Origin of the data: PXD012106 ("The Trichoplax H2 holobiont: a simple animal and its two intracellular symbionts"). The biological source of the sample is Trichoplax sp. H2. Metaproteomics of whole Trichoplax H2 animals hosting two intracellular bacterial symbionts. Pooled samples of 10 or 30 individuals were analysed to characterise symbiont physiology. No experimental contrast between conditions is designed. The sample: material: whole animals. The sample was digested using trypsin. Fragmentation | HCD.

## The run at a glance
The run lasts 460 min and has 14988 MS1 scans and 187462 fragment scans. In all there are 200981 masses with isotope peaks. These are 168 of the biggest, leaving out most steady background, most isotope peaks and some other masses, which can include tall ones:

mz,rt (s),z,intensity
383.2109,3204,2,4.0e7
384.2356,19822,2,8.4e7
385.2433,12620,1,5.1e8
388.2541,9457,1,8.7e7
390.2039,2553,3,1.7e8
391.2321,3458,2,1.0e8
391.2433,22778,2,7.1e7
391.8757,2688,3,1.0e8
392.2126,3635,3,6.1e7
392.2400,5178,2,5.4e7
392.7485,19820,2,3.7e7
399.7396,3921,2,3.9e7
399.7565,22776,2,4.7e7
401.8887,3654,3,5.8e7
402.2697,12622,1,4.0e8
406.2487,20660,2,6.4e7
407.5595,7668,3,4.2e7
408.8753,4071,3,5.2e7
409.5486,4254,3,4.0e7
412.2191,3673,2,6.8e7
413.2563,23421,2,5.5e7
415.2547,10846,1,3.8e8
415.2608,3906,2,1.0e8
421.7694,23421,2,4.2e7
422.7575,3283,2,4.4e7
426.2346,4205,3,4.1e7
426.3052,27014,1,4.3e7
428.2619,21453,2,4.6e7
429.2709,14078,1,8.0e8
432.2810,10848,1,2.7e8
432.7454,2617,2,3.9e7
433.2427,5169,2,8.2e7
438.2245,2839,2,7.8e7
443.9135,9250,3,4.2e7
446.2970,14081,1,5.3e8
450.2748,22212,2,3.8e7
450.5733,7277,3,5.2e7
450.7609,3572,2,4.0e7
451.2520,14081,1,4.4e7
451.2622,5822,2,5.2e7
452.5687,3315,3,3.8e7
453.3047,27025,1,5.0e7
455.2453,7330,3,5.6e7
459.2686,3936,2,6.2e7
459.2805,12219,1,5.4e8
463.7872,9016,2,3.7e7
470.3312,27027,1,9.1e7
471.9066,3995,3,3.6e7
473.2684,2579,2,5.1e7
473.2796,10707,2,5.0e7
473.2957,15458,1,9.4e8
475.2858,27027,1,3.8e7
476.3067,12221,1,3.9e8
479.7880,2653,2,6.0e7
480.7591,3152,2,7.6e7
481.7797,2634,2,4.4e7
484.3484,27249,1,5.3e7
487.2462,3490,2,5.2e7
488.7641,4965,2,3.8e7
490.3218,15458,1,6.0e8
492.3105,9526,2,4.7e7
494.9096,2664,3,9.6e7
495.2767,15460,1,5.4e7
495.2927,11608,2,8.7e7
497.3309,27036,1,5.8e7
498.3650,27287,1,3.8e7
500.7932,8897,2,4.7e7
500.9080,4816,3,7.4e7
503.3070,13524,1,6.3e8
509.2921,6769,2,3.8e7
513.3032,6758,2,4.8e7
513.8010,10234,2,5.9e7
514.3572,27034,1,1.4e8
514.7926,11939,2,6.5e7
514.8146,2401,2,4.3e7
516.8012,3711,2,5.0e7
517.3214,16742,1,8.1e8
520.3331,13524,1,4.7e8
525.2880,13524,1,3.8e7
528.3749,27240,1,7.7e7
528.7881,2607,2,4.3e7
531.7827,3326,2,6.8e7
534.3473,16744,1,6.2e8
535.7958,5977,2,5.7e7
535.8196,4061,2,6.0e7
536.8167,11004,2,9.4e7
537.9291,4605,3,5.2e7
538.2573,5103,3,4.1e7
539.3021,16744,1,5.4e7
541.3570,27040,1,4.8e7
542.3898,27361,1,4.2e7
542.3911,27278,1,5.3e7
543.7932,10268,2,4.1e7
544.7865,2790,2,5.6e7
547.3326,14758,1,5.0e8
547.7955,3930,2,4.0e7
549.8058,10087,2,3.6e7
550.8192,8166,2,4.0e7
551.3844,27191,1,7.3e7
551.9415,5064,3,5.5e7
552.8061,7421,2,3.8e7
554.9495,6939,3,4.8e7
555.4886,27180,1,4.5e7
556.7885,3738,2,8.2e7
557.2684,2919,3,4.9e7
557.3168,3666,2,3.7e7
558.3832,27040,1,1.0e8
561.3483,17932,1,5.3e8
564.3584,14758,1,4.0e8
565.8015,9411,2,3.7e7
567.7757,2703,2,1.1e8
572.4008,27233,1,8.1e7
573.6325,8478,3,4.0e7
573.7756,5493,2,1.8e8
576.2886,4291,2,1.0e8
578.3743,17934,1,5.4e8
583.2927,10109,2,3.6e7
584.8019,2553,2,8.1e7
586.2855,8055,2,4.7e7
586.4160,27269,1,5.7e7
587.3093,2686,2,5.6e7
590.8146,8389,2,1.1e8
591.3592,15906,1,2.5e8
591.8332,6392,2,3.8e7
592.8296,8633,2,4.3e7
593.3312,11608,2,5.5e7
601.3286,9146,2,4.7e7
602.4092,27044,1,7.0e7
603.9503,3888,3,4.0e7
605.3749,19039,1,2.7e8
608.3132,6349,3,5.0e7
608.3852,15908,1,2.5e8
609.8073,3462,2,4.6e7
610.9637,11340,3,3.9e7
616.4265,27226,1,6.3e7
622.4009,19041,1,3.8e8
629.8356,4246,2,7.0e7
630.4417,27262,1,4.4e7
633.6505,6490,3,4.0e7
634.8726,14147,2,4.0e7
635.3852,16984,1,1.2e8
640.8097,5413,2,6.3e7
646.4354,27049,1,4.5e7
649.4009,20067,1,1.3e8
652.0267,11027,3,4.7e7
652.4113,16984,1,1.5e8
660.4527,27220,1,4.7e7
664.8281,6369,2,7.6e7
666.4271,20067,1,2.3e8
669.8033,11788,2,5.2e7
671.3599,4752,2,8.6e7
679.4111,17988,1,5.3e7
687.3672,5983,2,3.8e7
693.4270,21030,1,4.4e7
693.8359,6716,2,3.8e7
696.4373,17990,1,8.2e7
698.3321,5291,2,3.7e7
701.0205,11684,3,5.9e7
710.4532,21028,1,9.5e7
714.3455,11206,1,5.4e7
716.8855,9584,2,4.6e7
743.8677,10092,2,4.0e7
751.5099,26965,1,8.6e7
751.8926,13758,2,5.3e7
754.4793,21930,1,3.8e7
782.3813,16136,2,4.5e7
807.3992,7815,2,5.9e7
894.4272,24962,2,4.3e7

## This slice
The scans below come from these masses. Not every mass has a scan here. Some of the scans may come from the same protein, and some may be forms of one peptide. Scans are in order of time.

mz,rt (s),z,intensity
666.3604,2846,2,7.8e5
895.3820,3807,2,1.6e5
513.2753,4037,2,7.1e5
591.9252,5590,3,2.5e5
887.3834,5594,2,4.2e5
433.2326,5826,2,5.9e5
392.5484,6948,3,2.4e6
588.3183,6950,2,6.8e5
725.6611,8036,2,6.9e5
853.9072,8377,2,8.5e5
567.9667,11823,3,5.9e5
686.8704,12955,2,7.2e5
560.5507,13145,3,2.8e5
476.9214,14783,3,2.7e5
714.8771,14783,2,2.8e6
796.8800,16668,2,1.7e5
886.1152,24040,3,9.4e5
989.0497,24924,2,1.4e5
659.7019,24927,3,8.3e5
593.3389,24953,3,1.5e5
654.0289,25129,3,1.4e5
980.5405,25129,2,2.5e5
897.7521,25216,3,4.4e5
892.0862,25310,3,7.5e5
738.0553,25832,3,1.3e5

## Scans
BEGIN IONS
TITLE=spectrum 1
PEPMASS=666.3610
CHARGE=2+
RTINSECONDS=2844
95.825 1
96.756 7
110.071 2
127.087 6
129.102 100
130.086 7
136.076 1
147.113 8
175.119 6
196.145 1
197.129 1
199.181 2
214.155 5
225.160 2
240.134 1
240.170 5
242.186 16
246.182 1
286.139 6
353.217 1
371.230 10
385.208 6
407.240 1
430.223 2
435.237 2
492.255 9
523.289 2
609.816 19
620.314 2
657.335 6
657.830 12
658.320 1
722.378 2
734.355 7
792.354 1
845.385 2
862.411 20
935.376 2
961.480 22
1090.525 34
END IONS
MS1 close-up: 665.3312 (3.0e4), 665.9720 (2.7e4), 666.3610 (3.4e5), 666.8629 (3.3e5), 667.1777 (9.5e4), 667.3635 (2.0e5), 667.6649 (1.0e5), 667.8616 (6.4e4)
Rank 1: IKEVQNQGPYR - 90%
Source protein: Fatty acid synthase (TRIADDRAFT_31339, B3S912, Trichoplax adhaerens)
Interpreted peaks: 136.076 is immonium Y, 175.119 is y1, 225.160 is b2-NH3, 242.186 is b2, 353.217 is b3-H2O, 371.230 is b3, 435.237 is y3, 492.255 is y4, 609.816 is y10²⁺, 620.314 is y5, 734.355 is y6, 845.385 is y7-NH3, 862.411 is y7, 961.480 is y8, 1090.525 is y9

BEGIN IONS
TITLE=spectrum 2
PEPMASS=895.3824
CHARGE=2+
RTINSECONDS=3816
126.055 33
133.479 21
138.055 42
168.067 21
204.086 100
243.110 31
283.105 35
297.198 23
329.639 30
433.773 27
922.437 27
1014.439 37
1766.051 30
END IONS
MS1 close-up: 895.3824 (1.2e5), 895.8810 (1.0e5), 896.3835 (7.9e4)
Rank 1: GNAGQANYGYANSAM[Oxidation]ER - 60%
Source protein: Fatty acid synthase (TRIADDRAFT_31339, B3S912, Trichoplax adhaerens), if the peptide is right
Interpreted peaks: 243.110 is b3, 283.105 is b4-NH3, 1014.439 is y9

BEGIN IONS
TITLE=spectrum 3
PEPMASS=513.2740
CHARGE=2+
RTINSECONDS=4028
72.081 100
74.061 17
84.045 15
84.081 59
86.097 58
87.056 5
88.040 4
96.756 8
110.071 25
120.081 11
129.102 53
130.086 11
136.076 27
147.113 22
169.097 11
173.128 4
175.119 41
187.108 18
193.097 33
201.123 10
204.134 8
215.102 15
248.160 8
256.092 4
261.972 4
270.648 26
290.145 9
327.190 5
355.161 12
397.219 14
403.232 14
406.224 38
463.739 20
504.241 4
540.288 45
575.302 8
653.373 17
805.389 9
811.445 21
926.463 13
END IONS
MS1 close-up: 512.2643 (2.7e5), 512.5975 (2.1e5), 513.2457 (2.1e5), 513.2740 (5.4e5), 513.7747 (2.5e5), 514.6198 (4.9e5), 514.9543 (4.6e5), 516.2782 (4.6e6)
Rank 1: VDGTIHLDR - 99%
Source protein: Fatty acid synthase (TRIADDRAFT_31339, B3S912, Trichoplax adhaerens)
Interpreted peaks: 72.081 is immonium V, 74.061 is immonium T, 86.097 is immonium L/I, 88.040 is immonium D, 110.071 is immonium H, 175.119 is y1, 187.108 is a2, 215.102 is b2, 270.648 is y4²⁺, 290.145 is y2, 327.190 is y5²⁺, 355.161 is b4-H2O, 397.219 is y7-H2O²⁺, 403.232 is y3, 406.224 is y7²⁺, 463.739 is y8²⁺, 540.288 is y4, 653.373 is y5, 811.445 is y7, 926.463 is y8

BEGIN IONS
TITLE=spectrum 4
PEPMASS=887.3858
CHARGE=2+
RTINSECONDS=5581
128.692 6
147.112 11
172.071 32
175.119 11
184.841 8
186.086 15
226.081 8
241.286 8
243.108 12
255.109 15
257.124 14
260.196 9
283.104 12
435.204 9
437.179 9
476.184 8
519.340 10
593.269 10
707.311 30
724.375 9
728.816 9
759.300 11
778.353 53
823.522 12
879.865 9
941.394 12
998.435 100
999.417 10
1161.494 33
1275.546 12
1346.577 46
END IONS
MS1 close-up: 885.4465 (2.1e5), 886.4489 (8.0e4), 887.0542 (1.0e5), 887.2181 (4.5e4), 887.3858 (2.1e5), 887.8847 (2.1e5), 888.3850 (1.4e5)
Rank 1: GNAGQANYGYANSAMER - 99%
Source protein: Fatty acid synthase (TRIADDRAFT_31339, B3S912, Trichoplax adhaerens)
Interpreted peaks: 172.071 is b2, 175.119 is y1, 186.086 is int. NA, 226.081 is b3-NH3, 243.108 is b3, 257.124 is int. AGQ, 283.104 is b4-NH3, 435.204 is y3, 593.269 is y5, 707.311 is y6, 728.816 is y13-H2O²⁺, 759.300 is b8-NH3, 778.353 is y7, 998.435 is y9, 1161.494 is y10, 1275.546 is y11, 1346.577 is y12

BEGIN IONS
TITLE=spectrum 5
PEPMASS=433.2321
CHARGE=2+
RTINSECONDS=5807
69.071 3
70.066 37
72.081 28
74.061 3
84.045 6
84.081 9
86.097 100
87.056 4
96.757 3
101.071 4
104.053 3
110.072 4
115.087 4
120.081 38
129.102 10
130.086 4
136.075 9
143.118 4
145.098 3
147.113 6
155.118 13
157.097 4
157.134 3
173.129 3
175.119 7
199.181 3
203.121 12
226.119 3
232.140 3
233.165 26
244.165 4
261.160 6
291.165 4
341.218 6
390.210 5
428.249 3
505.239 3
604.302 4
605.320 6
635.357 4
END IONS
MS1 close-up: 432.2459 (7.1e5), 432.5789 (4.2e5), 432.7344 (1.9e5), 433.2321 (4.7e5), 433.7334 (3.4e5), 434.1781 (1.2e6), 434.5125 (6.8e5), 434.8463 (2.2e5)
Rank 1: VMGFVNAK - 25%
Source protein: Fatty acid synthase (TRIADDRAFT_31339, B3S912, Trichoplax adhaerens), if the peptide is right
Interpreted peaks: 72.081 is immonium V, 84.081 is immonium K-NH3, 87.056 is immonium N, 104.053 is immonium M, 120.081 is immonium F, 129.102 is y1-H2O, 130.086 is y1-NH3, 147.113 is y1, 203.121 is a2, 635.357 is y6

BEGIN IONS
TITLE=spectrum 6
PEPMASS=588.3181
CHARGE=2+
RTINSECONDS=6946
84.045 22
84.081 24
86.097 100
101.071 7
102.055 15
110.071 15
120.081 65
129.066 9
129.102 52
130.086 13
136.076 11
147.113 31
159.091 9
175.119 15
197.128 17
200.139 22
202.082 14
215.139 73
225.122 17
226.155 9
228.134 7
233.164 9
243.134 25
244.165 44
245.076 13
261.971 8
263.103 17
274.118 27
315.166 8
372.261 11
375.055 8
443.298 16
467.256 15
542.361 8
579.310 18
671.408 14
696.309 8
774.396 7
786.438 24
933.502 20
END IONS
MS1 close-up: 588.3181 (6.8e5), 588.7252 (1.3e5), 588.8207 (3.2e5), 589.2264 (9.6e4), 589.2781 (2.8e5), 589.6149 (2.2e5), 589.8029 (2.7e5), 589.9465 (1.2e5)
Rank 1: ELFDEVAKPK - 99%
Source protein: Fatty acid synthase (TRIADDRAFT_31339, B3S912, Trichoplax adhaerens)
Interpreted peaks: 84.045 is immonium E-H2O, 84.081 is immonium K-NH3, 86.097 is immonium L/I, 102.055 is a1, 120.081 is immonium F, 129.102 is y1-H2O, 130.086 is y1-NH3, 147.113 is y1, 200.139 is int. AK, 215.139 is a2, 225.122 is b2-H2O, 226.155 is y2-H2O, 243.134 is b2, 244.165 is y2, 245.076 is int. DE, 263.103 is int. FD, 372.261 is y3, 443.298 is y4, 467.256 is y8²⁺, 542.361 is y5, 579.310 is p-H2O²⁺, 671.408 is y6, 786.438 is y7, 933.502 is y8

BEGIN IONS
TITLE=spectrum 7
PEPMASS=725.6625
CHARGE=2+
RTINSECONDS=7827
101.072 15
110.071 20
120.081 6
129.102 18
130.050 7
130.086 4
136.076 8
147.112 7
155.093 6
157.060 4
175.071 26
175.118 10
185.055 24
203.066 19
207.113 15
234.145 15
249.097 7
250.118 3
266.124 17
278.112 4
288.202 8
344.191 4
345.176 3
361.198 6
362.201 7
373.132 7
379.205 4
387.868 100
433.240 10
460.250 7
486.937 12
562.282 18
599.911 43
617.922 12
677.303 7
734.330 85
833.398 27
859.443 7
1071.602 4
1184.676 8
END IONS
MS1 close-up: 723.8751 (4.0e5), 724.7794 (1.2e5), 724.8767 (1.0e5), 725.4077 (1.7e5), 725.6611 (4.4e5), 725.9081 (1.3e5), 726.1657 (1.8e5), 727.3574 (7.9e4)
Rank 1: unassigned

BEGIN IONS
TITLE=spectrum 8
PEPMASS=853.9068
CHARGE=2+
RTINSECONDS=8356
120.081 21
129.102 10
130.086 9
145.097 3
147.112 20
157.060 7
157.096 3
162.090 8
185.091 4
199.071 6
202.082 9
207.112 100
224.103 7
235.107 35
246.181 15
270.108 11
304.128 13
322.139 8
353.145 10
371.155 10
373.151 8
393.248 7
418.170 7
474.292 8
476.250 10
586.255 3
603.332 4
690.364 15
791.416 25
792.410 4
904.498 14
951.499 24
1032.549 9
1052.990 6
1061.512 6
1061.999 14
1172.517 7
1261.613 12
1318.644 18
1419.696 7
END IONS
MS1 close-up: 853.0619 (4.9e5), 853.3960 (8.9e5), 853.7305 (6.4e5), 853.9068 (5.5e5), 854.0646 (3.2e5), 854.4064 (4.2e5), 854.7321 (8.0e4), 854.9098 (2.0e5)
Rank 1: ESATGGGDQLTSEDLVK - 99%
Source protein: Fatty acid synthase (TRIADDRAFT_31339, B3S912, Trichoplax adhaerens)
Interpreted peaks: 129.102 is y1-H2O, 130.086 is y1-NH3, 147.112 is y1, 199.071 is b2-H2O, 246.181 is y2, 270.108 is b3-H2O, 371.155 is b4-H2O, 474.292 is y4, 603.332 is y5, 690.364 is y6, 791.416 is y7, 904.498 is y8, 1032.549 is y9, 1261.613 is y12, 1318.644 is y13, 1419.696 is y14

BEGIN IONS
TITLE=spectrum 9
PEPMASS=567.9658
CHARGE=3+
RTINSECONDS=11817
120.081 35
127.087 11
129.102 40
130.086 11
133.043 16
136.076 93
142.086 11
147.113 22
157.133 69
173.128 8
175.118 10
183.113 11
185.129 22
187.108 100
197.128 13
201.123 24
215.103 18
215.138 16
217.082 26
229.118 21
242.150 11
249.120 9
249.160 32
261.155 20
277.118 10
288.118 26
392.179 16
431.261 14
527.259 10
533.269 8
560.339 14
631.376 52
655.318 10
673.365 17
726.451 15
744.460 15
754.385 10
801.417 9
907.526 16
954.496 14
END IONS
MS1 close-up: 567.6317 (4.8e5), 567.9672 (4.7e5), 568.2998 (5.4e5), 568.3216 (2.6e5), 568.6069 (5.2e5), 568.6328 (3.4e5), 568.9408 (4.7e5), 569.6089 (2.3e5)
Rank 1: unassigned
Several fragments fit a peptide of similar m/z: LDYIASLNVK (2+), giving 147.113 is y1, 229.118 is b2, 392.179 is b3, 560.339 is y5, 631.376 is y6, 744.460 is y7, 907.526 is y8

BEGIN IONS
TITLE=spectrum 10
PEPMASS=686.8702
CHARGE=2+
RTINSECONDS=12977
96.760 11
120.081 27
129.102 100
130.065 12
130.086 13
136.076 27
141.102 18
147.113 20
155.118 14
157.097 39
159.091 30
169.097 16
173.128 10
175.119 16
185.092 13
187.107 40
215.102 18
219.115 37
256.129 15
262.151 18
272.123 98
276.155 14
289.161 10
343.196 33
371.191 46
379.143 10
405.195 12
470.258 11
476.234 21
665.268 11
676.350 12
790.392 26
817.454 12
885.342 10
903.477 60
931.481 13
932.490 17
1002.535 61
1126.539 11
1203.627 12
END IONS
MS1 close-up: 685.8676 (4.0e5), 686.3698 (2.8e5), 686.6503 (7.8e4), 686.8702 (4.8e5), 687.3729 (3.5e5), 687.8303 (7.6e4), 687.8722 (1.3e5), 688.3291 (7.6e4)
Rank 1: GVDVVLNSLAEEK - 99%
Source protein: Fatty acid synthase (TRIADDRAFT_31339, B3S912, Trichoplax adhaerens)
Interpreted peaks: 129.102 is a2, 130.086 is y1-NH3, 147.113 is y1, 157.097 is b2, 187.107 is int. VD-CO, 215.102 is int. VD, 272.123 is b3, 276.155 is y2, 343.196 is a4, 371.191 is b4, 405.195 is y3, 470.258 is b5, 476.234 is y4, 676.350 is y6, 790.392 is y7, 903.477 is y8, 1002.535 is y9

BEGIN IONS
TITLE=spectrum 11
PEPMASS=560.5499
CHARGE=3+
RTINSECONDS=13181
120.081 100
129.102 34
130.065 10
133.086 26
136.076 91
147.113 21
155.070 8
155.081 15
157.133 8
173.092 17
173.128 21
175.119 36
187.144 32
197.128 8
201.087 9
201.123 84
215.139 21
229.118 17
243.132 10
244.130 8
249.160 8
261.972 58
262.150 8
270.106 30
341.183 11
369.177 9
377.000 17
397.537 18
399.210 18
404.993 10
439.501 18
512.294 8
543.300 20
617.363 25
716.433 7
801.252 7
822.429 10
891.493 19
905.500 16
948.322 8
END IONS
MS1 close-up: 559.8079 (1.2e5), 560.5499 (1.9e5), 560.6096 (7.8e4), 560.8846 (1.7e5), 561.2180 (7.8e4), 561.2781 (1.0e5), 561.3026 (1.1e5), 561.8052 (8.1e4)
Rank 1: none found

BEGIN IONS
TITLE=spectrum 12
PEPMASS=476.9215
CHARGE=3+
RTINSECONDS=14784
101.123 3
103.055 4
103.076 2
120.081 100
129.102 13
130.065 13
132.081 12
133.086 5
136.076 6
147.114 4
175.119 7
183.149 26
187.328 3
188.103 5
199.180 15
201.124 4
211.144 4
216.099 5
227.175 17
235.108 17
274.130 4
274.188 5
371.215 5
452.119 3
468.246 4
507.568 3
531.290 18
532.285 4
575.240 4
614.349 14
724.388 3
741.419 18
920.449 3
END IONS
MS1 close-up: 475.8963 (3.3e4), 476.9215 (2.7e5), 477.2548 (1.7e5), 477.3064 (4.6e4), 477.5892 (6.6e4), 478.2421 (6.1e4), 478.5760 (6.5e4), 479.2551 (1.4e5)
Rank 1: DFNTPLPIQEVR - 90%
Source protein: Fatty acid synthase (TRIADDRAFT_31339, B3S912, Trichoplax adhaerens)
Interpreted peaks: 120.081 is immonium F, 175.119 is y1, 183.149 is int. PL-CO, 188.103 is int. NT-CO, 211.144 is int. PL, 216.099 is int. NT, 235.108 is a2, 274.188 is y2, 371.215 is y6²⁺, 468.246 is int. PIQE, 531.290 is y4, 575.240 is b5, 724.388 is y6-NH3, 741.419 is y6

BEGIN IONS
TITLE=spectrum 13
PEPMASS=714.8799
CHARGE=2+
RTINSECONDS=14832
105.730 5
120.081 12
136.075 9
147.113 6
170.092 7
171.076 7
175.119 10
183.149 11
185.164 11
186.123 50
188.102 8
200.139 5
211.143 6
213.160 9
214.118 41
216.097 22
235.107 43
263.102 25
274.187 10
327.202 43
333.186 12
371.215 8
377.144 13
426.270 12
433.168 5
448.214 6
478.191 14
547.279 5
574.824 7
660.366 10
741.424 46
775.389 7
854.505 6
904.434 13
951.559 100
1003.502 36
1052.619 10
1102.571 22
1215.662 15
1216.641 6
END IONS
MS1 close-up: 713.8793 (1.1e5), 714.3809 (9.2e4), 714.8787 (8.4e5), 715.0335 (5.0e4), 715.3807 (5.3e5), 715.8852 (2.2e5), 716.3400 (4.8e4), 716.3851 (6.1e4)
The same neutral mass as scan 12, in a different charge state. The peaks in common include scan 12's y1, y2, y6 and y6²⁺.
Rank 1: DFNTPLPIQEVR - 99%
Source protein: Fatty acid synthase (TRIADDRAFT_31339, B3S912, Trichoplax adhaerens)
Interpreted peaks: 120.081 is immonium F, 175.119 is y1, 183.149 is int. PL-CO, 188.102 is int. NT-CO, 211.143 is int. PL, 216.097 is int. NT, 235.107 is a2, 263.102 is b2, 274.187 is y2, 371.215 is y6²⁺, 377.144 is b3, 478.191 is b4, 574.824 is y10-H2O²⁺, 741.424 is y6, 854.505 is y7, 951.559 is y8

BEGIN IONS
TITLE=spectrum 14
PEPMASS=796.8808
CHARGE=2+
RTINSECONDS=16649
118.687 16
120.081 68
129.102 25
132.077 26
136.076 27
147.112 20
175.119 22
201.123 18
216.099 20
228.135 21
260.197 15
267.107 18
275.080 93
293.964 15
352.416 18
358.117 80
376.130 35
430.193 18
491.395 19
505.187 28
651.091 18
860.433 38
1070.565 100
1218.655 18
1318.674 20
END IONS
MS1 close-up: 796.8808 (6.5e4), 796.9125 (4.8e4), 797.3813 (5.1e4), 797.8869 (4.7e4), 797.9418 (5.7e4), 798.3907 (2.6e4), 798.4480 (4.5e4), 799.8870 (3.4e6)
Rank 1: NC[Carbamidomethyl]TFPIPDSWSLR - 90%
Source protein: Fatty acid synthase (TRIADDRAFT_31339, B3S912, Trichoplax adhaerens)
Interpreted peaks: 120.081 is immonium F, 175.119 is y1, 201.123 is int. SL, 275.080 is b2, 358.117 is b3-H2O, 376.130 is b3, 505.187 is b4-H2O, 860.433 is y7, 1070.565 is y9, 1318.674 is y11

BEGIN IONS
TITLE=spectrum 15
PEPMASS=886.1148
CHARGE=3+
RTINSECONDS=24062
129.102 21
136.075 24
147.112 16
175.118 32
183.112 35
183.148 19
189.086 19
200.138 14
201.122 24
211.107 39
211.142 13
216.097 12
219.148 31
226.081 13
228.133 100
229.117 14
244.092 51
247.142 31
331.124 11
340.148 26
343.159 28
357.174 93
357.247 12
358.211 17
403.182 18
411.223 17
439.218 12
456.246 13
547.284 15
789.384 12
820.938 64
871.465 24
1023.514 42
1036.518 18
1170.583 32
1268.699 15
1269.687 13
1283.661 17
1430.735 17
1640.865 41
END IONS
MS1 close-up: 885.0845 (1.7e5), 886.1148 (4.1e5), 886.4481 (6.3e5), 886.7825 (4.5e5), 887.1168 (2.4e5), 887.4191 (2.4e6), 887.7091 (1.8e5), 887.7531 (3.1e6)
Rank 1: LNEVESNETPIFIFHPIEGSVER - 99%
Source protein: Fatty acid synthase (TRIADDRAFT_31339, B3S912, Trichoplax adhaerens)
Interpreted peaks: 175.118 is y1, 183.148 is int. PI-CO, 200.138 is a2, 201.122 is int. EV-CO, 211.107 is b2-NH3, 211.142 is int. PI, 216.097 is int. NE-CO, 226.081 is int. NE-H2O, 228.133 is b2, 229.117 is int. EV, 244.092 is int. NE, 331.124 is int. ESN, 340.148 is b3-NH3, 343.159 is int. NEV, 357.174 is b3, 358.211 is int. PIF, 439.218 is b4-NH3, 456.246 is b4, 547.284 is y5, 820.938 is y14²⁺, 871.465 is y15²⁺, 1023.514 is y9, 1036.518 is y18²⁺, 1170.583 is y10, 1283.661 is y11, 1430.735 is y12, 1640.865 is y14

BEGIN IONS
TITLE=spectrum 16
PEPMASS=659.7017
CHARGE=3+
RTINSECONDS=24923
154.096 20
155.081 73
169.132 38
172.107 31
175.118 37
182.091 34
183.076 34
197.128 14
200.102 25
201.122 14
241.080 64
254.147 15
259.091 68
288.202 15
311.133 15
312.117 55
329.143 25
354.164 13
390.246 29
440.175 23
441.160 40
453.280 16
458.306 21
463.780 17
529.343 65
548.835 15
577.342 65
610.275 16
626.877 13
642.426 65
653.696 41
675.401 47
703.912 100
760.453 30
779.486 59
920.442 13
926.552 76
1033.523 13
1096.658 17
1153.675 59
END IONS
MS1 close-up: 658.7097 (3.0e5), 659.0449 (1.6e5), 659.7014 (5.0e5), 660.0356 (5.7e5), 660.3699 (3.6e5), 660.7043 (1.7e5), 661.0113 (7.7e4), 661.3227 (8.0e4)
Rank 1: QAEELGPVGGIFHLAAVLR - 99%
Source protein: Fatty acid synthase (TRIADDRAFT_31339, B3S912, Trichoplax adhaerens)
Interpreted peaks: 155.081 is int. GP, 169.132 is int. PV-CO, 172.107 is a2, 175.118 is y1, 182.091 is b2-H2O, 183.076 is b2-NH3, 197.128 is int. PV, 200.102 is b2, 241.080 is int. EE-H2O, 254.147 is int. GPV, 259.091 is int. EE, 288.202 is y2, 311.133 is b3-H2O, 312.117 is b3-NH3, 329.143 is b3, 390.246 is y7²⁺, 440.175 is b4-H2O, 441.160 is b4-NH3, 458.306 is y4, 463.780 is y8²⁺, 529.343 is y5, 548.835 is y10²⁺, 577.342 is y11²⁺, 610.275 is b6-H2O, 626.877 is y12²⁺, 642.426 is y6, 653.696 is p-H2O³⁺, 675.401 is y13²⁺, 703.912 is y14²⁺, 760.453 is y15²⁺, 779.486 is y7, 920.442 is b10-H2O, 926.552 is y8, 1033.523 is b11-H2O, 1096.658 is y10, 1153.675 is y11

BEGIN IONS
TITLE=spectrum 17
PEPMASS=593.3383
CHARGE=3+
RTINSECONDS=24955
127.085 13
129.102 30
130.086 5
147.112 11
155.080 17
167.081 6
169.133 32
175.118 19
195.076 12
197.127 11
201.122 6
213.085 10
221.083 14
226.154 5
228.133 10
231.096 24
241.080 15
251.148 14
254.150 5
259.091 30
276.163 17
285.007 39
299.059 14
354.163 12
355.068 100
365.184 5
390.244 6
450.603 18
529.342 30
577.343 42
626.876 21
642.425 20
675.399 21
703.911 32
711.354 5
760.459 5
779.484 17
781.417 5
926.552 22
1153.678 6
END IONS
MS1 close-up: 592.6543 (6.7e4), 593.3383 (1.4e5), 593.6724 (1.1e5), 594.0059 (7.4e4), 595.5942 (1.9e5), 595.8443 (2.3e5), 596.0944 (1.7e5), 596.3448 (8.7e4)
Against scan 16, this peptide measures about 199.09 Da lighter. The peaks in common include scan 16's y7²⁺, y8, y11, y11²⁺, y12²⁺, y13²⁺, y14²⁺ and y15²⁺.
Rank 1: EELGPVGGIFHLAAVLR - 99%
Source protein: Fatty acid synthase (TRIADDRAFT_31339, B3S912, Trichoplax adhaerens)
Interpreted peaks: 127.085 is int. GP-CO, 155.080 is int. GP, 169.133 is int. PV-CO, 175.118 is y1, 197.127 is int. PV, 228.133 is int. GGI, 231.096 is a2, 241.080 is b2-H2O, 251.148 is int. HL, 254.150 is int. GPV, 259.091 is b2, 354.163 is b3-H2O, 390.244 is y7²⁺, 529.342 is y5, 577.343 is y11²⁺, 626.876 is y12²⁺, 642.425 is y6, 675.399 is y13²⁺, 703.911 is y14²⁺, 760.459 is y15²⁺, 779.484 is y7, 926.552 is y8, 1153.678 is y11

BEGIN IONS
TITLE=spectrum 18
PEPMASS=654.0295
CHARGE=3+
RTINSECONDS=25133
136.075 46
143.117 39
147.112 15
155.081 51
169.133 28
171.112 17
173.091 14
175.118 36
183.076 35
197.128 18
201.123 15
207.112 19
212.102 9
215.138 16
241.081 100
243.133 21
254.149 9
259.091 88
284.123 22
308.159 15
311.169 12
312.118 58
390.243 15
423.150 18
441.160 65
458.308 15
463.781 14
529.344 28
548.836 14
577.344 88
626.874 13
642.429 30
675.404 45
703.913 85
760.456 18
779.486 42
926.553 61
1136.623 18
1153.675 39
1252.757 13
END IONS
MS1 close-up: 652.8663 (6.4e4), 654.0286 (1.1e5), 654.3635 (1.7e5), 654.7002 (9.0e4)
Relative to scan 16, the neutral mass is about 17.02 Da lighter. Shared peaks include scan 16's y8²⁺, y10²⁺, y11, y11²⁺, y12²⁺, y13²⁺, y14²⁺ and y15²⁺. Moved by the same mass: that scan's b3 to 312.118.
Rank 1: [Gln->pyro-Glu]-QAEELGPVGGIFHLAAVLR - 99%
Source protein: Fatty acid synthase (TRIADDRAFT_31339, B3S912, Trichoplax adhaerens)
Interpreted peaks: 143.117 is int. LG-CO, 155.081 is a2, 169.133 is int. PV-CO, 171.112 is int. LG, 175.118 is y1, 183.076 is b2, 197.128 is int. PV, 215.138 is int. EL-CO, 241.081 is int. EE-H2O, 243.133 is int. EL, 254.149 is int. GPV, 259.091 is int. EE, 284.123 is a3, 311.169 is int. GPVG, 312.118 is b3, 390.243 is y7²⁺, 423.150 is b4-H2O, 441.160 is b4, 458.308 is y4, 463.781 is y8²⁺, 529.344 is y5, 548.836 is y10²⁺, 577.344 is y11²⁺, 626.874 is y12²⁺, 642.429 is y6, 675.404 is y13²⁺, 703.913 is y14²⁺, 760.456 is y15²⁺, 779.486 is y7, 926.553 is y8, 1153.675 is y11, 1252.757 is y12

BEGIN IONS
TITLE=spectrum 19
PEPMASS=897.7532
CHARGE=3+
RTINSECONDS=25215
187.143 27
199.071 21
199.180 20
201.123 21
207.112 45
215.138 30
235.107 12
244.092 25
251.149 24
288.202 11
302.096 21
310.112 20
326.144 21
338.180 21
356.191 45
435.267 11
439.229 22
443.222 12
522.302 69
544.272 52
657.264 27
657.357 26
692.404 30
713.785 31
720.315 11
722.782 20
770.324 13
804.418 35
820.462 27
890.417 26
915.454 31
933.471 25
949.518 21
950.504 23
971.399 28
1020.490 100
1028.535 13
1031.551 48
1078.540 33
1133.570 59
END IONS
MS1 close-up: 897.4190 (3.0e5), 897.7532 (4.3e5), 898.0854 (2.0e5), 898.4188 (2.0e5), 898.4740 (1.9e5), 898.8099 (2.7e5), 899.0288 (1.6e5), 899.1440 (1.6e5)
Rank 1: GDHVTM[Oxidation]WQDEGATLISEFITSHLS picked at isotope +1 - 99%
Source protein: Fatty acid synthase (TRIADDRAFT_31339, B3S912, Trichoplax adhaerens)
Interpreted peaks: 187.143 is int. TL-CO, 201.123 is y2-H2O, 215.138 is int. TL, 244.092 is int. QD, 251.149 is int. HL, 302.096 is int. DEG, 310.112 is b3, 326.144 is int. TSH, 338.180 is y3-H2O, 356.191 is y3, 439.229 is int. ITSH, 443.222 is y4, 544.272 is y5, 657.264 is b6, 657.357 is y6, 713.785 is b13-H2O²⁺, 722.782 is b13²⁺, 770.324 is b14-H2O²⁺, 804.418 is y7, 915.454 is y8-H2O, 933.471 is y8, 971.399 is b8, 1020.490 is y9, 1133.570 is y10

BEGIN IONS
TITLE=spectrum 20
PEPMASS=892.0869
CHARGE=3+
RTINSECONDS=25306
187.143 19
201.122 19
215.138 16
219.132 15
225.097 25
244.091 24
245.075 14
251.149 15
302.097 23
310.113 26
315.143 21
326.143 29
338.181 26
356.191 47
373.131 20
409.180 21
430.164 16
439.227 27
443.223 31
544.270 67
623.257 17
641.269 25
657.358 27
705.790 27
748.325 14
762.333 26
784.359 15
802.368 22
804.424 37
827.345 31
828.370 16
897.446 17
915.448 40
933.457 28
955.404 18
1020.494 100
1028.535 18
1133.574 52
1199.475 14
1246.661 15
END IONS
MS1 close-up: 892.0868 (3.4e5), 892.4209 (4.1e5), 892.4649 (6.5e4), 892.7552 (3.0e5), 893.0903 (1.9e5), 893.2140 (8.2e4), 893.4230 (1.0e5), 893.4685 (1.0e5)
Rank 1: GDHVTMWQDEGATLISEFITSHLS - 99%
Source protein: Fatty acid synthase (TRIADDRAFT_31339, B3S912, Trichoplax adhaerens)
Interpreted peaks: 187.143 is int. TL-CO, 201.122 is y2-H2O, 215.138 is int. TL, 219.132 is y2, 225.097 is int. SH, 244.091 is int. QD, 245.075 is int. DE, 251.149 is int. HL, 302.097 is int. DEG, 310.113 is b3, 315.143 is int. WQ, 326.143 is int. TSH, 338.181 is y3-H2O, 356.191 is y3, 373.131 is int. QDE, 409.180 is b4, 439.227 is int. ITSH, 443.223 is y4, 544.270 is y5, 623.257 is b6-H2O, 641.269 is b6, 657.358 is y6, 705.790 is b13-H2O²⁺, 762.333 is b14-H2O²⁺, 804.424 is y7, 827.345 is b7, 915.448 is y8-H2O, 933.457 is y8, 955.404 is b8, 1020.494 is y9, 1133.574 is y10, 1199.475 is b10, 1246.661 is y11

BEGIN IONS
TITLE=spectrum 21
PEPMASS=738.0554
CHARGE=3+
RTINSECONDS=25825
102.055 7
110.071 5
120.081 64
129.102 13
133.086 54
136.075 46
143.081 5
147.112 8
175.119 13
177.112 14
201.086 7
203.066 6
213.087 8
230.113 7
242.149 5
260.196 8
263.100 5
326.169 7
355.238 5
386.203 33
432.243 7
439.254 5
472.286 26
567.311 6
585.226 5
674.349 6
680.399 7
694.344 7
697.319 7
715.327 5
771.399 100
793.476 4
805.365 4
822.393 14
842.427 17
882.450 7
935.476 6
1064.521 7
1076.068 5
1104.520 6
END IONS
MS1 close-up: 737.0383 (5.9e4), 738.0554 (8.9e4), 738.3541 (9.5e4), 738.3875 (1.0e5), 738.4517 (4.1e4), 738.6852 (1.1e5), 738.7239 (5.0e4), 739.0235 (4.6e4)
Rank 1: SDPDLLQLILDFAPSDSPLR - 90%
Source protein: APAF-1 helical domain-containing protein (TRIADDRAFT_61937, B3SCD5, Trichoplax adhaerens)
Interpreted peaks: 120.081 is immonium F, 175.119 is y1, 203.066 is b2, 213.087 is int. DP, 242.149 is int. LQ, 263.100 is int. DF, 326.169 is int. PDL, 386.203 is y7²⁺, 439.254 is int. PDLL, 472.286 is y4, 567.311 is int. PDLLQ, 674.349 is y6, 680.399 is int. PDLLQL, 771.399 is y7, 842.427 is y8, 882.450 is b8, 1104.520 is y10

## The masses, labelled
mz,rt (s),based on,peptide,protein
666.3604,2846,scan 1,IKEVQNQGPYR,Fatty acid synthase (B3S912)
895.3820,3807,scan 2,GNAGQANYGYANSAM[Oxidation]ER (uncertain),"Fatty acid synthase (B3S912), if the peptide is right"
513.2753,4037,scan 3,VDGTIHLDR,Fatty acid synthase (B3S912)
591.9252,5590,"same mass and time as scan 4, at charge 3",GNAGQANYGYANSAMER,Fatty acid synthase (B3S912)
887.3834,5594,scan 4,GNAGQANYGYANSAMER,Fatty acid synthase (B3S912)
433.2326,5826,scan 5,VMGFVNAK (only a guess),"Fatty acid synthase (B3S912), if the peptide is right"
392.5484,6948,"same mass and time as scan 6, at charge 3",ELFDEVAKPK,Fatty acid synthase (B3S912)
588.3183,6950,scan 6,ELFDEVAKPK,Fatty acid synthase (B3S912)
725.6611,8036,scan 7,unknown,-
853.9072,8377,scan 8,ESATGGGDQLTSEDLVK,Fatty acid synthase (B3S912)
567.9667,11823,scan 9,unknown,-
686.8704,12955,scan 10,GVDVVLNSLAEEK,Fatty acid synthase (B3S912)
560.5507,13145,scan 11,unknown,-
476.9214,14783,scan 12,DFNTPLPIQEVR,Fatty acid synthase (B3S912)
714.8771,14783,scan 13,DFNTPLPIQEVR,Fatty acid synthase (B3S912)
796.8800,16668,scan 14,NC[Carbamidomethyl]TFPIPDSWSLR,Fatty acid synthase (B3S912)
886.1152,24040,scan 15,LNEVESNETPIFIFHPIEGSVER,Fatty acid synthase (B3S912)
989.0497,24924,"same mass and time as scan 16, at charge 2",QAEELGPVGGIFHLAAVLR,Fatty acid synthase (B3S912)
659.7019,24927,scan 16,QAEELGPVGGIFHLAAVLR,Fatty acid synthase (B3S912)
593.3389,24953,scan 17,EELGPVGGIFHLAAVLR,Fatty acid synthase (B3S912)
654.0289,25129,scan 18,[Gln->pyro-Glu]-QAEELGPVGGIFHLAAVLR,Fatty acid synthase (B3S912)
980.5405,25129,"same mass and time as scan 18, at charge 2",[Gln->pyro-Glu]-QAEELGPVGGIFHLAAVLR,Fatty acid synthase (B3S912)
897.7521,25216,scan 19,GDHVTM[Oxidation]WQDEGATLISEFITSHLS picked at isotope +1,Fatty acid synthase (B3S912)
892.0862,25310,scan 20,GDHVTMWQDEGATLISEFITSHLS,Fatty acid synthase (B3S912)
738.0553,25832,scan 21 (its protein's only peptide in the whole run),SDPDLLQLILDFAPSDSPLR,APAF-1 helical domain-containing protein (B3SCD5) (rests on one peptide)

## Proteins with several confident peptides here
- Scans 1, 3, 4, 6, 8, 10, 12, 13, 14, 15, 16, 17, 18, 19 and 20: 12 peptides of Fatty acid synthase (TRIADDRAFT_31339, B3S912, Trichoplax adhaerens). These scans cover residues 1661-1673, 1770-1782, 1984-2002, 2012-2030, 2053-2069, 2142-2158, 2198-2209, 2263-2285, 2322-2332 and 2507-2530 of its 2530 residues. Scans 2 and 5 may belong here too.